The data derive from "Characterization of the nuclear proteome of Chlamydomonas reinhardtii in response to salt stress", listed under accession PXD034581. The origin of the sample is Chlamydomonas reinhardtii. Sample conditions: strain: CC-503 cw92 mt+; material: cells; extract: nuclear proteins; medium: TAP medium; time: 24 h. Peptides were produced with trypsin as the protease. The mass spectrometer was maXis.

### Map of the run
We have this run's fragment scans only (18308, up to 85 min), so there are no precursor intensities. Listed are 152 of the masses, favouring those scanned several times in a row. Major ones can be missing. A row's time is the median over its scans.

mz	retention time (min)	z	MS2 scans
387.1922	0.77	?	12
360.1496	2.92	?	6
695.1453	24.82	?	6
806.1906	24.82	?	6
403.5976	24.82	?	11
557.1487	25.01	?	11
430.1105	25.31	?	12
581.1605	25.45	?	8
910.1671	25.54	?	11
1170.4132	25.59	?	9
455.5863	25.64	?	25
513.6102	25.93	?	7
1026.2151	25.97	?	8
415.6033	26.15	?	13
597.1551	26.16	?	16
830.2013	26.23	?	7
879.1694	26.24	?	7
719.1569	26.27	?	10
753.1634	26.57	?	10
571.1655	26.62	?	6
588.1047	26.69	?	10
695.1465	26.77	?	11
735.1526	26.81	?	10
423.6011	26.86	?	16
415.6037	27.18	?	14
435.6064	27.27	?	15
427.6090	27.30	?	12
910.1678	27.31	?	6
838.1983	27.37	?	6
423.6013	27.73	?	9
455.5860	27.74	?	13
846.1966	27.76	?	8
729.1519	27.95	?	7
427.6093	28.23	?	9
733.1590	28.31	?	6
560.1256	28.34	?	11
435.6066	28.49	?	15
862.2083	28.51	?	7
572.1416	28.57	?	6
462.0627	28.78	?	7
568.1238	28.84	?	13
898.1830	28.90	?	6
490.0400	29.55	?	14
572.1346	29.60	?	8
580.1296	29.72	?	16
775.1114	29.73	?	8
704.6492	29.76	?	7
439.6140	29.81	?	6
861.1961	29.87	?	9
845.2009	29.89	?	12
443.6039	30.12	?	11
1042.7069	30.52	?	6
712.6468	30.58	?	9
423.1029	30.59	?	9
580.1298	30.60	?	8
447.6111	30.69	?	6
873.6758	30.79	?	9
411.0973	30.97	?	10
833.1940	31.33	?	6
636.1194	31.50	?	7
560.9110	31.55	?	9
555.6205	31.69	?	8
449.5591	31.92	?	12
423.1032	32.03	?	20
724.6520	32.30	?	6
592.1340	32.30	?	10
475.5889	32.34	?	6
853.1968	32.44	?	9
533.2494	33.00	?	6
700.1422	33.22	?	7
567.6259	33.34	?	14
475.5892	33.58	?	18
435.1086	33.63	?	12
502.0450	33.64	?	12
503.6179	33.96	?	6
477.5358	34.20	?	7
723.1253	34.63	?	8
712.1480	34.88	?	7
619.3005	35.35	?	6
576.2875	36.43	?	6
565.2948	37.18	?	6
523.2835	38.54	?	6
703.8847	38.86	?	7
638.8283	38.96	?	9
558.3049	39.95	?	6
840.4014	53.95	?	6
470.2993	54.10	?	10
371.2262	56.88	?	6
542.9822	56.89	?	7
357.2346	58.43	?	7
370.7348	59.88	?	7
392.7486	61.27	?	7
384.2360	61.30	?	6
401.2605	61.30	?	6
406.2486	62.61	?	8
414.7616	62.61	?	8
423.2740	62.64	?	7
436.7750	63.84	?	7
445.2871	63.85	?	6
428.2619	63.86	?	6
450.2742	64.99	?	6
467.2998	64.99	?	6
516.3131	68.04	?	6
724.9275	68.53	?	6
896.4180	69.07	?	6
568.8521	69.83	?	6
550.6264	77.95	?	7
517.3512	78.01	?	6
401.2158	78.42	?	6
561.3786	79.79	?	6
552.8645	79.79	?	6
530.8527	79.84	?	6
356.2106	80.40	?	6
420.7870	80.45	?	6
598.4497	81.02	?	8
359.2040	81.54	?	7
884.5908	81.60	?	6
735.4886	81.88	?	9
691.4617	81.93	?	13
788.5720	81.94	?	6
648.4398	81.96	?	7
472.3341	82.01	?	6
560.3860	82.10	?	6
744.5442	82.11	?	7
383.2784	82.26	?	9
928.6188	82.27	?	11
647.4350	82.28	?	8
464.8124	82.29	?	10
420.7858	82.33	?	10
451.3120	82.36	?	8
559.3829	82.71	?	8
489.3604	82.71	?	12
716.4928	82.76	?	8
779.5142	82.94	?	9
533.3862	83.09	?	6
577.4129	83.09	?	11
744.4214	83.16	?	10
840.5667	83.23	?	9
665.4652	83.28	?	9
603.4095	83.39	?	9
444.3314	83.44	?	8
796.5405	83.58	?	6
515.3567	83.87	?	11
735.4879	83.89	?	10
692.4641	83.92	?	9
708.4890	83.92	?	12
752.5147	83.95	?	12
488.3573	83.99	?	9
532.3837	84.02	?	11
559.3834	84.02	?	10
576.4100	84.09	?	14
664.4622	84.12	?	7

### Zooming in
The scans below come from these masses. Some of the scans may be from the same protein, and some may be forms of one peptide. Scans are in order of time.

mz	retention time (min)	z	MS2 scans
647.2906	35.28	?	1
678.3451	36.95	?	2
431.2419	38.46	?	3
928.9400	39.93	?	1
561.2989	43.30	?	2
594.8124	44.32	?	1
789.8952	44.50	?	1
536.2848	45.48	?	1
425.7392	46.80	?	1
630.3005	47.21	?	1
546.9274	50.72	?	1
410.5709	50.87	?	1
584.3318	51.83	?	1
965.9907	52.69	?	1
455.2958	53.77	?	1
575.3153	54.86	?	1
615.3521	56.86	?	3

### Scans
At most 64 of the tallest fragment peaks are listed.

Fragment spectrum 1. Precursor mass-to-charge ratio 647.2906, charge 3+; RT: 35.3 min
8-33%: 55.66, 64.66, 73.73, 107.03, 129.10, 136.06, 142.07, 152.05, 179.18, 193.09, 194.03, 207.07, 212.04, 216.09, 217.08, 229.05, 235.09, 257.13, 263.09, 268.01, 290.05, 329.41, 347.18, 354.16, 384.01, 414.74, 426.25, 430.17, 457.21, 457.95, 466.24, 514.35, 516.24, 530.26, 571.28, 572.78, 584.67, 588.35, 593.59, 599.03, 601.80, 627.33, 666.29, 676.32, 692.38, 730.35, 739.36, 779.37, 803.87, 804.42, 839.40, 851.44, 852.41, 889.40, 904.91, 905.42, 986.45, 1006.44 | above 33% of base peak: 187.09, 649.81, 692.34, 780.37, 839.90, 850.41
Peptide call: MMAEQGAQDKASPEYQR, very high
From: MI domain-containing protein (CHLRE_06g259800v5, A0A2K3DML4)
Fragment annotation:
y3+	466.24
y5+	692.34
y6+	779.37
y7+	850.41
y13++	739.36
y14++	803.87
y15++	839.40
y16++	904.91
b2+	263.09
y13-H2O++	730.35
a2+	235.09
y16++ isotope	905.42

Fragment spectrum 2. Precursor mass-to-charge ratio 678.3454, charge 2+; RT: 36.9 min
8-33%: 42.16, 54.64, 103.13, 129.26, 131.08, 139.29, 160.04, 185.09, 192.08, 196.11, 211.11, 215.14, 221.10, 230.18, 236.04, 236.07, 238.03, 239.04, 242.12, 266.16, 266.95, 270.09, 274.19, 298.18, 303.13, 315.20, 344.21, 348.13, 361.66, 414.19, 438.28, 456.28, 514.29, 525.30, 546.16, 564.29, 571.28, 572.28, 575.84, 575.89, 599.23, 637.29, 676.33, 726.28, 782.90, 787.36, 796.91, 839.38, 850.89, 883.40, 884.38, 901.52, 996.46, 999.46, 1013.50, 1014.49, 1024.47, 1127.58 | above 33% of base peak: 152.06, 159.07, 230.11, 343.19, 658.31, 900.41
Peptide call: SAALINQSC(cam)HVR, very high
From: Large ribosomal subunit protein uL6 alpha-beta domain-containing protein (CHLRE_12g494050v5, A8JDP4)
Fragment annotation:
y2+	274.19
y4+	571.28
y5+	658.31
y7+	900.41
y8+	1013.50
b2+	159.07
b3+	230.11
b4+	343.19
b5+	456.28
y7-NH3+	883.40
y8-NH3+	996.46
b5-H2O+	438.28
a2+	131.08
a4+	315.20

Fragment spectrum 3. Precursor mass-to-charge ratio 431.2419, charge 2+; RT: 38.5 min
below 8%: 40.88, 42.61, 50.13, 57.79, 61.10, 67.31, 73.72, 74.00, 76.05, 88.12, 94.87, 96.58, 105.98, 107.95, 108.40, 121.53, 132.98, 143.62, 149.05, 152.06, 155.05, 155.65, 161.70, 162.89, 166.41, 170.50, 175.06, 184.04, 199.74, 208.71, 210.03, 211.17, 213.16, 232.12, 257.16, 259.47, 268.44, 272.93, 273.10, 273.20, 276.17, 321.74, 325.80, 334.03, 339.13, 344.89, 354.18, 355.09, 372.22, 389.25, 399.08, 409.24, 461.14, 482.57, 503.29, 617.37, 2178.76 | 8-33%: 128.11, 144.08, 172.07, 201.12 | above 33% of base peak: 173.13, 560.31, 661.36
Peptide call: SITGNLTR, very high
From: SAM-dependent MTase RsmB/NOP-type domain-containing protein (CHLRE_06g273413v5, A0A2K3DNJ8)
Fragment annotation:
y2+	276.17
y3+	389.25
y4+	503.29
y5+	560.31
y6+	661.36
b2+	201.12
y3-NH3+	372.22
a2+	173.13
int. GN-CO	144.08
int. GN	172.07

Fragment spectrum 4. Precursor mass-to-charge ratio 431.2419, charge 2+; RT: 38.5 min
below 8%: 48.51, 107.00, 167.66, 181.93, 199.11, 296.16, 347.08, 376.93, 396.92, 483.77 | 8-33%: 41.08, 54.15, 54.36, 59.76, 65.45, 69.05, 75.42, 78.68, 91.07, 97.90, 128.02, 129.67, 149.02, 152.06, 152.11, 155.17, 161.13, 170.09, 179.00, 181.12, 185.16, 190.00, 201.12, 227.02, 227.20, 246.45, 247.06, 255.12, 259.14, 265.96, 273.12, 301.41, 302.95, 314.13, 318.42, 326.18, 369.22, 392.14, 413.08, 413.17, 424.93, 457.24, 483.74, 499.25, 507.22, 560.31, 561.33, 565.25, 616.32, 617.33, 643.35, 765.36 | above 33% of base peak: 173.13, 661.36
Same precursor as scan 3 and at about the same time. Shared peaks include scan 3's b2+, y5+ and y6+.
Peptide call: SITGNLTR, moderate
From: SAM-dependent MTase RsmB/NOP-type domain-containing protein (CHLRE_06g273413v5, A0A2K3DNJ8), if the peptide is right
Fragment annotation:
y5+	560.31
y6+	661.36
b2+	201.12
y2-NH3+	259.14
y6-H2O+	643.35
a2+	173.13
int. TGN	273.12

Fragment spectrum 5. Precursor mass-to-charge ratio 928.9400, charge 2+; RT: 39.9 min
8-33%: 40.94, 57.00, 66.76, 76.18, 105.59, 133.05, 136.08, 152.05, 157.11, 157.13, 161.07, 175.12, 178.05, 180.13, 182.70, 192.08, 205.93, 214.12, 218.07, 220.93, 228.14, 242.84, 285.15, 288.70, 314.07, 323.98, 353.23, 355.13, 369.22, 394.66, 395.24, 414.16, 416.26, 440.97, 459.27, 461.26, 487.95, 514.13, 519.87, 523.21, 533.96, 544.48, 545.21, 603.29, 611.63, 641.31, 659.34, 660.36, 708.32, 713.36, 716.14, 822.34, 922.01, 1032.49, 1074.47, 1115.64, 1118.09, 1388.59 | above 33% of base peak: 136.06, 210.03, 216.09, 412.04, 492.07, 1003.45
Peptide call: LAAAAADGAAAGDGDAEAAAAR, high
From: Uncharacterized protein (CHLRE_11g478950v5, A0A2K3D8I9)
Fragment annotation:
y1+	175.12
y5+	459.27
y7+	659.34
y11+	1003.45
y12+	1074.47
y16+	1388.59
b8+	641.31
y1-H2O+	157.11
a2+	157.13

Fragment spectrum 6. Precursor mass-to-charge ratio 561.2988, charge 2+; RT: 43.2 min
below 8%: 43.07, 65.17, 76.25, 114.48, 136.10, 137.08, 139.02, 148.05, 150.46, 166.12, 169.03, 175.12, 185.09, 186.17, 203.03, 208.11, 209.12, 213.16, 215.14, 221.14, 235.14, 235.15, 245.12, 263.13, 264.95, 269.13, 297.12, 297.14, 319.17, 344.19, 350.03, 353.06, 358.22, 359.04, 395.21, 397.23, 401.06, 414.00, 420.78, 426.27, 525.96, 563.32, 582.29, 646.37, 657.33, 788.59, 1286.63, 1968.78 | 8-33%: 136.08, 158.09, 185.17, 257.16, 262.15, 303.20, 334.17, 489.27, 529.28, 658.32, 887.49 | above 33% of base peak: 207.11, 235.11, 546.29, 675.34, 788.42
Peptide call: AYVIEGGAVSR, very high
From: Uncharacterized protein (CHLRE_13g606850v5, A0A2K3D1J1)
Fragment annotation:
y1+	175.12
y2+	262.15
y5+	489.27
y6+	546.29
y7+	675.34
y8+	788.42
y9+	887.49
b2+	235.11
b3+	334.17
y1-NH3+	158.09
y2-NH3+	245.12
y3-NH3+	344.19
y6-NH3+	529.28
y7-H2O+	657.33
y7-NH3+	658.32
a2+	207.11
int. VI-CO	185.17
int. VI	213.16
imm. Y	136.08

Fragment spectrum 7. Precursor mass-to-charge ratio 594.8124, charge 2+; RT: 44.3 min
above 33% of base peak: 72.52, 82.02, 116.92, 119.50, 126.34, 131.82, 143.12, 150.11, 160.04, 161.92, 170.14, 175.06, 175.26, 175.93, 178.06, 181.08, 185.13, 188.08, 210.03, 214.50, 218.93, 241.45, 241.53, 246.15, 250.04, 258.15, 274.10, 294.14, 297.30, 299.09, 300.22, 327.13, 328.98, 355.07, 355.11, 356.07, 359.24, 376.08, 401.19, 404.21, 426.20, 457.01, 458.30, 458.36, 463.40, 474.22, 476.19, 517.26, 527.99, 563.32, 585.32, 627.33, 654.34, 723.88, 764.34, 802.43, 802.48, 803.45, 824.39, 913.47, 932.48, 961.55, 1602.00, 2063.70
Peptide call: SGLESQEVLAR, high
From: Uncharacterized protein (CHLRE_14g633950v5, A0A2K3CYY1)
Fragment annotation:
y2+	246.15
y3+	359.24
y4+	458.30
y7+	802.43
b3+	258.15
b5+	474.22
y8-H2O+	913.47

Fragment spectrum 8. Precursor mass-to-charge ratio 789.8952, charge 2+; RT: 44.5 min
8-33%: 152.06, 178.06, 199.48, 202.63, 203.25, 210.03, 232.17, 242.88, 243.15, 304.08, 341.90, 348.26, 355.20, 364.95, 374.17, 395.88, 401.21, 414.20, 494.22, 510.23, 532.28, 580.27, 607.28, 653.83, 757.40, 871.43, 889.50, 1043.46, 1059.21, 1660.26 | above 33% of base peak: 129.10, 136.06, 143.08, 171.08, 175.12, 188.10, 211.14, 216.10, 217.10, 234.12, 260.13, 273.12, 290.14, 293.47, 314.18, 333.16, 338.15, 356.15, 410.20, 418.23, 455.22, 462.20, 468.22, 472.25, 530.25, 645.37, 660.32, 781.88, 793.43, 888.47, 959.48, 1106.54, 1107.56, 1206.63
Peptide call: NTGTVFANEINKDR, very high
From: SAM-dependent MTase RsmB/NOP-type domain-containing protein (CHLRE_06g273413v5, A0A2K3DNJ8)
Fragment annotation:
y1+	175.12
y2+	290.14
y3+	418.23
y4+	532.28
y5+	645.37
y7+	888.47
y8+	959.48
y9+	1106.54
y11++	653.83
b2+	216.10
b3+	273.12
b4+	374.17
y3-NH3+	401.21
y7-NH3+	871.43
b4-H2O+	356.15
b5-H2O+	455.22
a2+	188.10

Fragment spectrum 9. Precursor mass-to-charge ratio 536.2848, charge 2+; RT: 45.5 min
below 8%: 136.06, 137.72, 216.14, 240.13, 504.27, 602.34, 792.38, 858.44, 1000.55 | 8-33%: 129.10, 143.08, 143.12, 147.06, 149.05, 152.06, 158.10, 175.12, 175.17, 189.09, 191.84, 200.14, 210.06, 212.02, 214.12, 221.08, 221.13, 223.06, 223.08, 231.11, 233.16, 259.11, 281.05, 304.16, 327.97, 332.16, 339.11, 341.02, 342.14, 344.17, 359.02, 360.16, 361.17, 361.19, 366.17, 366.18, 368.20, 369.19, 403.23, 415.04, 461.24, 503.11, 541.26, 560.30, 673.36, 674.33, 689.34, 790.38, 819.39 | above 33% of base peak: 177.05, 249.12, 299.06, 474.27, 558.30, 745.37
Peptide call: AAALAGNAAWR, high
From: Uncharacterized protein (CHLRE_06g311450v5, A0A2K3DRP9)
Fragment annotation:
y1+	175.12
y2+	361.19
y6+	674.33
y7+	745.37
y10+	1000.55
b2+	143.08
b3+	214.12
y1-NH3+	158.10
y2-NH3+	344.17

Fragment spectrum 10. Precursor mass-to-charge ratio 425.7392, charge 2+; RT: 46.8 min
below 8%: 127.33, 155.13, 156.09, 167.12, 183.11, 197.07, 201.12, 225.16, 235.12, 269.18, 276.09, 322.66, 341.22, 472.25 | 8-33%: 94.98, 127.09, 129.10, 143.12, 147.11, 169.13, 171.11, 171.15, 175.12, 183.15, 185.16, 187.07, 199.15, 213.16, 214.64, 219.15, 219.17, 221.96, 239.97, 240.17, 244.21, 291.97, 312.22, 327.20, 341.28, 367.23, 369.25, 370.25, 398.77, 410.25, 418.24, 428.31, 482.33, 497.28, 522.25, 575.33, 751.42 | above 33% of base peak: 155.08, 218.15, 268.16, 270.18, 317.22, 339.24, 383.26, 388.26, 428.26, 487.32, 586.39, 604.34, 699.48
Peptide call: VFSVSVGR, moderate
From: Uncharacterized protein (CHLRE_14g633950v5, A0A2K3CYY1), if the peptide is right
Fragment annotation:
y1+	175.12
y4+	418.24
y6+	604.34
y7+	751.42
a2+	219.15

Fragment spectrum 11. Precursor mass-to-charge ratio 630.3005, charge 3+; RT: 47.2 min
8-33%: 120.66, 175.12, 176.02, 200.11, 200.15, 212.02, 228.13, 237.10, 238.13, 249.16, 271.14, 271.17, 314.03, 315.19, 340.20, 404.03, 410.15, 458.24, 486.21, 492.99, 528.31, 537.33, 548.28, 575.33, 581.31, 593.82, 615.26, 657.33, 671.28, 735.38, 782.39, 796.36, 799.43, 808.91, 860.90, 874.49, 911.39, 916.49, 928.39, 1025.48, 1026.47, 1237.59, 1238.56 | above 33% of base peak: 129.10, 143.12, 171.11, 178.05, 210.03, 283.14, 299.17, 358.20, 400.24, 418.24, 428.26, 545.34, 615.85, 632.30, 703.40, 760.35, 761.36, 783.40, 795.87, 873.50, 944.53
Peptide call: VAGAAPGQPDGWAYTHYK, high
From: Uncharacterized protein (CHLRE_13g606850v5, A0A2K3D1J1)
Fragment annotation:
y4+	548.28
y6+	782.39
y8+	1025.48
y10+	1237.59
y13++	760.35
y14++	795.87
b2+	171.11
b3+	228.13
b4+	299.17
y1-H2O+	129.10
a2+	143.12

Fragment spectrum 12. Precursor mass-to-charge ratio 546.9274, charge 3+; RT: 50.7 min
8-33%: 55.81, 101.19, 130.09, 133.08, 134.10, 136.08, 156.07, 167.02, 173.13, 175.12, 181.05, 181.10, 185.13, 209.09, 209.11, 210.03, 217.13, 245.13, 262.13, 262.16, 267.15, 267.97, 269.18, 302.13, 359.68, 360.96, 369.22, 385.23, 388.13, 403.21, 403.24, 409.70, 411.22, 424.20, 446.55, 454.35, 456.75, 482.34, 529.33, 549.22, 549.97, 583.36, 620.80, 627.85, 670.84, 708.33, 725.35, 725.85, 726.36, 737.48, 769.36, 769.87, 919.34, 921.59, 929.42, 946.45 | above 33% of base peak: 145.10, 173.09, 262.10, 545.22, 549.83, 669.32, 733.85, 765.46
Peptide call: TAEPFFVEEERER, very high
From: Small-subunit processome Utp12 domain-containing protein (CHLRE_10g438700v5, A0A2K3DAC8)
Fragment annotation:
y1+	175.12
y5++	359.68
y6++	424.20
y7+	946.45
y9++	620.80
y10++	669.32
y11++	733.85
y12++	769.36
b2+	173.09
b3+	302.13
y7-NH3+	929.42
a2+	145.10
y12++ isotope	769.87

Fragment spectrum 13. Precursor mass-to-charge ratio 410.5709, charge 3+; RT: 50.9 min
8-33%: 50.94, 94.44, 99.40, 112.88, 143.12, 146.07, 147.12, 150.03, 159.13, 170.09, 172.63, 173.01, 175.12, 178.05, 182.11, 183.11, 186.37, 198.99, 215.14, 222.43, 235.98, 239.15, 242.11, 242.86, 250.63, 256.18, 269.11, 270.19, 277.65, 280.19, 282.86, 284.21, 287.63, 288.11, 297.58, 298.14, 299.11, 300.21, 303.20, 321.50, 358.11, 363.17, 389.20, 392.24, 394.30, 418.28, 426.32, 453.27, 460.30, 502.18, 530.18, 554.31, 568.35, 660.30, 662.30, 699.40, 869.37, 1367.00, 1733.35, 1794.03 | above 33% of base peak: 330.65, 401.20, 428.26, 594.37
Peptide call: VRVVNMLDGVK, high
From: Large ribosomal subunit protein uL6 alpha-beta domain-containing protein (CHLRE_12g494050v5, A8JDP4)
Fragment annotation:
y1+	147.12
y3+	303.20
b2+	256.18
b5+	568.35
b6+	699.40
y4-NH3+	401.20
b2-NH3+	239.15

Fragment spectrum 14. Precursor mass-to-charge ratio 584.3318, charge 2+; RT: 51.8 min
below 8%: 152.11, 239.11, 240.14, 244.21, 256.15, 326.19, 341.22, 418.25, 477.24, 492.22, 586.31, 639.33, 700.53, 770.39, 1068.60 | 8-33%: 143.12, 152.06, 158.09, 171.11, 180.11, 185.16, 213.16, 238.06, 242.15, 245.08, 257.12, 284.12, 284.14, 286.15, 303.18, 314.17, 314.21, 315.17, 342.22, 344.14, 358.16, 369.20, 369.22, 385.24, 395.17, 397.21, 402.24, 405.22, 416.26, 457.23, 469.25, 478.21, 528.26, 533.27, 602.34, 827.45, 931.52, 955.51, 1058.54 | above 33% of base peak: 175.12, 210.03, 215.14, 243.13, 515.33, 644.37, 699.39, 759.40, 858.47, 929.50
Peptide call: VLQQPWLQR, very high
From: Uncharacterized protein (CHLRE_14g633950v5, A0A2K3CYY1)
Fragment annotation:
y1+	175.12
y2+	303.18
y3+	416.26
y4+	602.34
y5+	699.39
y6+	827.45
y7+	955.51
y8+	1068.60
b3+	341.22
y1-NH3+	158.09
y2-NH3+	286.15
a2+	185.16

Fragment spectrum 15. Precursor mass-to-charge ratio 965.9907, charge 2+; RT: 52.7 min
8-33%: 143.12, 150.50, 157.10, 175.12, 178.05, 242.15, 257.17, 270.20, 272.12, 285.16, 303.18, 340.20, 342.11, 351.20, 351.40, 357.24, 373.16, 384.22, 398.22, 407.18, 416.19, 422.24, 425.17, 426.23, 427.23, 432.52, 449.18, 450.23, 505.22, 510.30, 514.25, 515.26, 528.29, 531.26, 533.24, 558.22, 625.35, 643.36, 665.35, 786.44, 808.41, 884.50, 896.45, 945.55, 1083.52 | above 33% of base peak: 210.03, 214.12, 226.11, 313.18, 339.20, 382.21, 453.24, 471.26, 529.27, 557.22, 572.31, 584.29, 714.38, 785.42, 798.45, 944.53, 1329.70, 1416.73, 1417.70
Peptide call: VAAAAMSPSGGFVAAATPAGAR, very high
From: Uncharacterized protein (CHLRE_13g606850v5, A0A2K3D1J1)
Fragment annotation:
y1+	175.12
y3+	303.18
y5+	471.26
y6+	572.31
y7+	643.36
y8+	714.38
y9+	785.42
y10+	884.50
y15+	1329.70
y15++	665.35
y16+	1416.73
b3+	242.15
b4+	313.18
b5+	384.22
b6+	515.26
y7-H2O+	625.35
b7-H2O+	584.29
a2+	143.12
int. AAA	214.12
int. AAAA	285.16

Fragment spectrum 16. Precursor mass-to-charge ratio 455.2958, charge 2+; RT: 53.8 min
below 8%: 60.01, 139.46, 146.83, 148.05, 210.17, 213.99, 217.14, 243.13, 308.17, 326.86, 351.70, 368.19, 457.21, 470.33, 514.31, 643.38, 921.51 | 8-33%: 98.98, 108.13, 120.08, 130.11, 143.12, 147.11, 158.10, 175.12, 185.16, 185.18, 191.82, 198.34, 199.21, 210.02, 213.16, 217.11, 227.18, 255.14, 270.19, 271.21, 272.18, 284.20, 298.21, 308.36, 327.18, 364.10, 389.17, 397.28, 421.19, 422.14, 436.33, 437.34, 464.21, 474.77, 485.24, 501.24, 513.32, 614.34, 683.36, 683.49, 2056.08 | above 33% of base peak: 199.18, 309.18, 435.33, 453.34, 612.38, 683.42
Peptide call: LLAVLQPR, low
From: Uncharacterized protein (CHLRE_06g311450v5, A0A2K3DRP9), if the peptide is right
Fragment annotation:
y1+	175.12
y4+	513.32
y5+	612.38
y6+	683.42
b2+	227.18
b3+	298.21
b4+	397.28
y2-NH3+	255.14
a2+	199.18
int. LAV	284.20

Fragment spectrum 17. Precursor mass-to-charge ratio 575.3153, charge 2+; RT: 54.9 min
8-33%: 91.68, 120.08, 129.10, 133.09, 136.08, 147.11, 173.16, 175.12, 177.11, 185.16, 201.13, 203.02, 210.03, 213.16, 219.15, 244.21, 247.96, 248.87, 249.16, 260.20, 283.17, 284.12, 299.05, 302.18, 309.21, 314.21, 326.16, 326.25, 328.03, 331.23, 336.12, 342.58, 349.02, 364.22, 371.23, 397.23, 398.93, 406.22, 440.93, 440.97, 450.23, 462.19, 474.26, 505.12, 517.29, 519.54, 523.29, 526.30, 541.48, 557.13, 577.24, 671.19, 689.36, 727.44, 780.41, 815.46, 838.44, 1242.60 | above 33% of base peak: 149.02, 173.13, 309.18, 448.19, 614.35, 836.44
Peptide call: SLLFYHELK, very high
From: Uncharacterized protein (CHLRE_11g478950v5, A0A2K3D8I9)
Fragment annotation:
y1+	147.11
y2+	260.20
y4+	526.30
y5+	689.36
y6+	836.44
b2+	201.13
b3+	314.21
y1-H2O+	129.10
y3-H2O+	371.23
y8-NH3++	523.29
a2+	173.13
int. FYH	448.19
int. FYHE	577.24
imm. F	120.08
imm. Y	136.08

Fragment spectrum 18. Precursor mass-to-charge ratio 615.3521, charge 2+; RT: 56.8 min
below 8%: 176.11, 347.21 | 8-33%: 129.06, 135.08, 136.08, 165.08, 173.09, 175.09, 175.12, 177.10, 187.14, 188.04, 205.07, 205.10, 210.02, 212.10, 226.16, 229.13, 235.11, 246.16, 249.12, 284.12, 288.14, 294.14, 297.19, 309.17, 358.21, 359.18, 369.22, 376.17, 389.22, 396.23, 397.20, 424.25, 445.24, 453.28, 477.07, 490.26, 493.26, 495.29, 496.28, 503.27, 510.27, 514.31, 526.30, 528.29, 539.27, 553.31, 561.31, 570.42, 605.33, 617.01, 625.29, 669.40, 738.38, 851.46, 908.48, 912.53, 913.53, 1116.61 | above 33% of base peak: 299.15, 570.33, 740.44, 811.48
Peptide call: LGFTAAVGPGLAR, very high
From: Uncharacterized protein (CHLRE_14g633950v5, A0A2K3CYY1)
Fragment annotation:
y1+	175.12
y2+	246.16
y6+	570.33
y7+	669.40
y8+	740.44
y9+	811.48
y10+	912.53
y12+	1116.61
b5+	490.26
b6+	561.31
y2-NH3+	229.13
y6-NH3+	553.31
int. GPG	212.10

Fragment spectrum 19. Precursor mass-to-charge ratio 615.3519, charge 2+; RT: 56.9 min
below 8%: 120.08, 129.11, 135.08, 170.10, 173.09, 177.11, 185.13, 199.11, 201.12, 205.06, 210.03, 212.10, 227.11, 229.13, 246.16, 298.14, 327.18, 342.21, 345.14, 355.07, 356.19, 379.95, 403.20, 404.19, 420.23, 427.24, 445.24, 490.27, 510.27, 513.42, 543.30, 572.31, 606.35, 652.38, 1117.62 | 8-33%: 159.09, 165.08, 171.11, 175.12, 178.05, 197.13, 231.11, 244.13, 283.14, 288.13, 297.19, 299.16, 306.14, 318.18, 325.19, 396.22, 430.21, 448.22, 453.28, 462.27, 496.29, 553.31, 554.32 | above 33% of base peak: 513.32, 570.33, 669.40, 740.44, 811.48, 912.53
Same precursor as scan 18 and at about the same time. Shared peaks include that scan's b5+, y1+, y2+, y6+, y7+, y8+, y9+ and y10+.
Peptide call: LGFTAAVGPGLAR, very high
From: Uncharacterized protein (CHLRE_14g633950v5, A0A2K3CYY1)
Fragment annotation:
y1+	175.12
y2+	246.16
y5+	513.32
y6+	570.33
y7+	669.40
y8+	740.44
y9+	811.48
y10+	912.53
b2+	171.11
b3+	318.18
b5+	490.27
y2-NH3+	229.13
y3-NH3+	342.21
y5-NH3+	496.29
y6-NH3+	553.31
y7-NH3+	652.38
b6-H2O+	543.30
a5+	462.27
parent-H2O++	606.35
int. TA	173.09
int. LA	185.13
int. GPG	212.10
int. TAA	244.13
int. GFT-H2O	288.13
int. GFT	306.14
int. AVGP	325.19
imm. F	120.08

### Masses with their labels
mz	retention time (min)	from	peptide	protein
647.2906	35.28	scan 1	MMAEQGAQDKASPEYQR	MI domain-containing protein (A0A2K3DML4)
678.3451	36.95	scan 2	SAALINQSC(cam)HVR	Large ribosomal subunit protein uL6 alpha-beta domain-containing protein (A8JDP4)
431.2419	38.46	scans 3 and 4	SITGNLTR	SAM-dependent MTase RsmB/NOP-type domain-containing protein (A0A2K3DNJ8)
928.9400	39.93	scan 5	LAAAAADGAAAGDGDAEAAAAR	Uncharacterized protein (A0A2K3D8I9)
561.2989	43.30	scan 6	AYVIEGGAVSR	Uncharacterized protein (A0A2K3D1J1)
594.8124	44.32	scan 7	SGLESQEVLAR	Uncharacterized protein (A0A2K3CYY1)
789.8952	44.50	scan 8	NTGTVFANEINKDR	SAM-dependent MTase RsmB/NOP-type domain-containing protein (A0A2K3DNJ8)
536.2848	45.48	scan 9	AAALAGNAAWR	Uncharacterized protein (A0A2K3DRP9)
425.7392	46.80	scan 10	VFSVSVGR (uncertain)	Uncharacterized protein (A0A2K3CYY1), if the peptide is right
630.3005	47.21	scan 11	VAGAAPGQPDGWAYTHYK	Uncharacterized protein (A0A2K3D1J1)
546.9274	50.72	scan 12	TAEPFFVEEERER	Small-subunit processome Utp12 domain-containing protein (A0A2K3DAC8)
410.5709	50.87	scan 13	VRVVNMLDGVK	Large ribosomal subunit protein uL6 alpha-beta domain-containing protein (A8JDP4)
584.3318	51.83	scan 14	VLQQPWLQR	Uncharacterized protein (A0A2K3CYY1)
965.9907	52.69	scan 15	VAAAAMSPSGGFVAAATPAGAR	Uncharacterized protein (A0A2K3D1J1)
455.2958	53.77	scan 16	LLAVLQPR (uncertain)	Uncharacterized protein (A0A2K3DRP9), if the peptide is right
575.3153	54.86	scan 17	SLLFYHELK	Uncharacterized protein (A0A2K3D8I9)
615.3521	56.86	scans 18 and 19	LGFTAAVGPGLAR	Uncharacterized protein (A0A2K3CYY1)

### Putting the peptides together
- Scans 2 and 13: 2 peptides of Large ribosomal subunit protein uL6 alpha-beta domain-containing protein (CHLRE_12g494050v5, A8JDP4). These scans cover residues 124-134 and 158-169 of its 191 residues.
- Scans 3 and 8: 2 peptides of SAM-dependent MTase RsmB/NOP-type domain-containing protein (CHLRE_06g273413v5, A0A2K3DNJ8). These scans cover residues 438-451 and 454-461 of its 900 residues. Scan 4 may belong here too.
- Scans 5 and 17: 2 peptides of Uncharacterized protein (CHLRE_11g478950v5, A0A2K3D8I9). These scans cover residues 445-453 and 480-501 of its 1209 residues.
- Scans 6, 11 and 15: 3 peptides of Uncharacterized protein (CHLRE_13g606850v5, A0A2K3D1J1). These scans cover residues 312-329 and 515-547 of its 851 residues.
- Scans 7, 14, 18 and 19: 3 peptides of Uncharacterized protein (CHLRE_14g633950v5, A0A2K3CYY1). These scans cover residues 117-127, 137-145 and 191-203 of its 338 residues. Scan 10 may belong here too.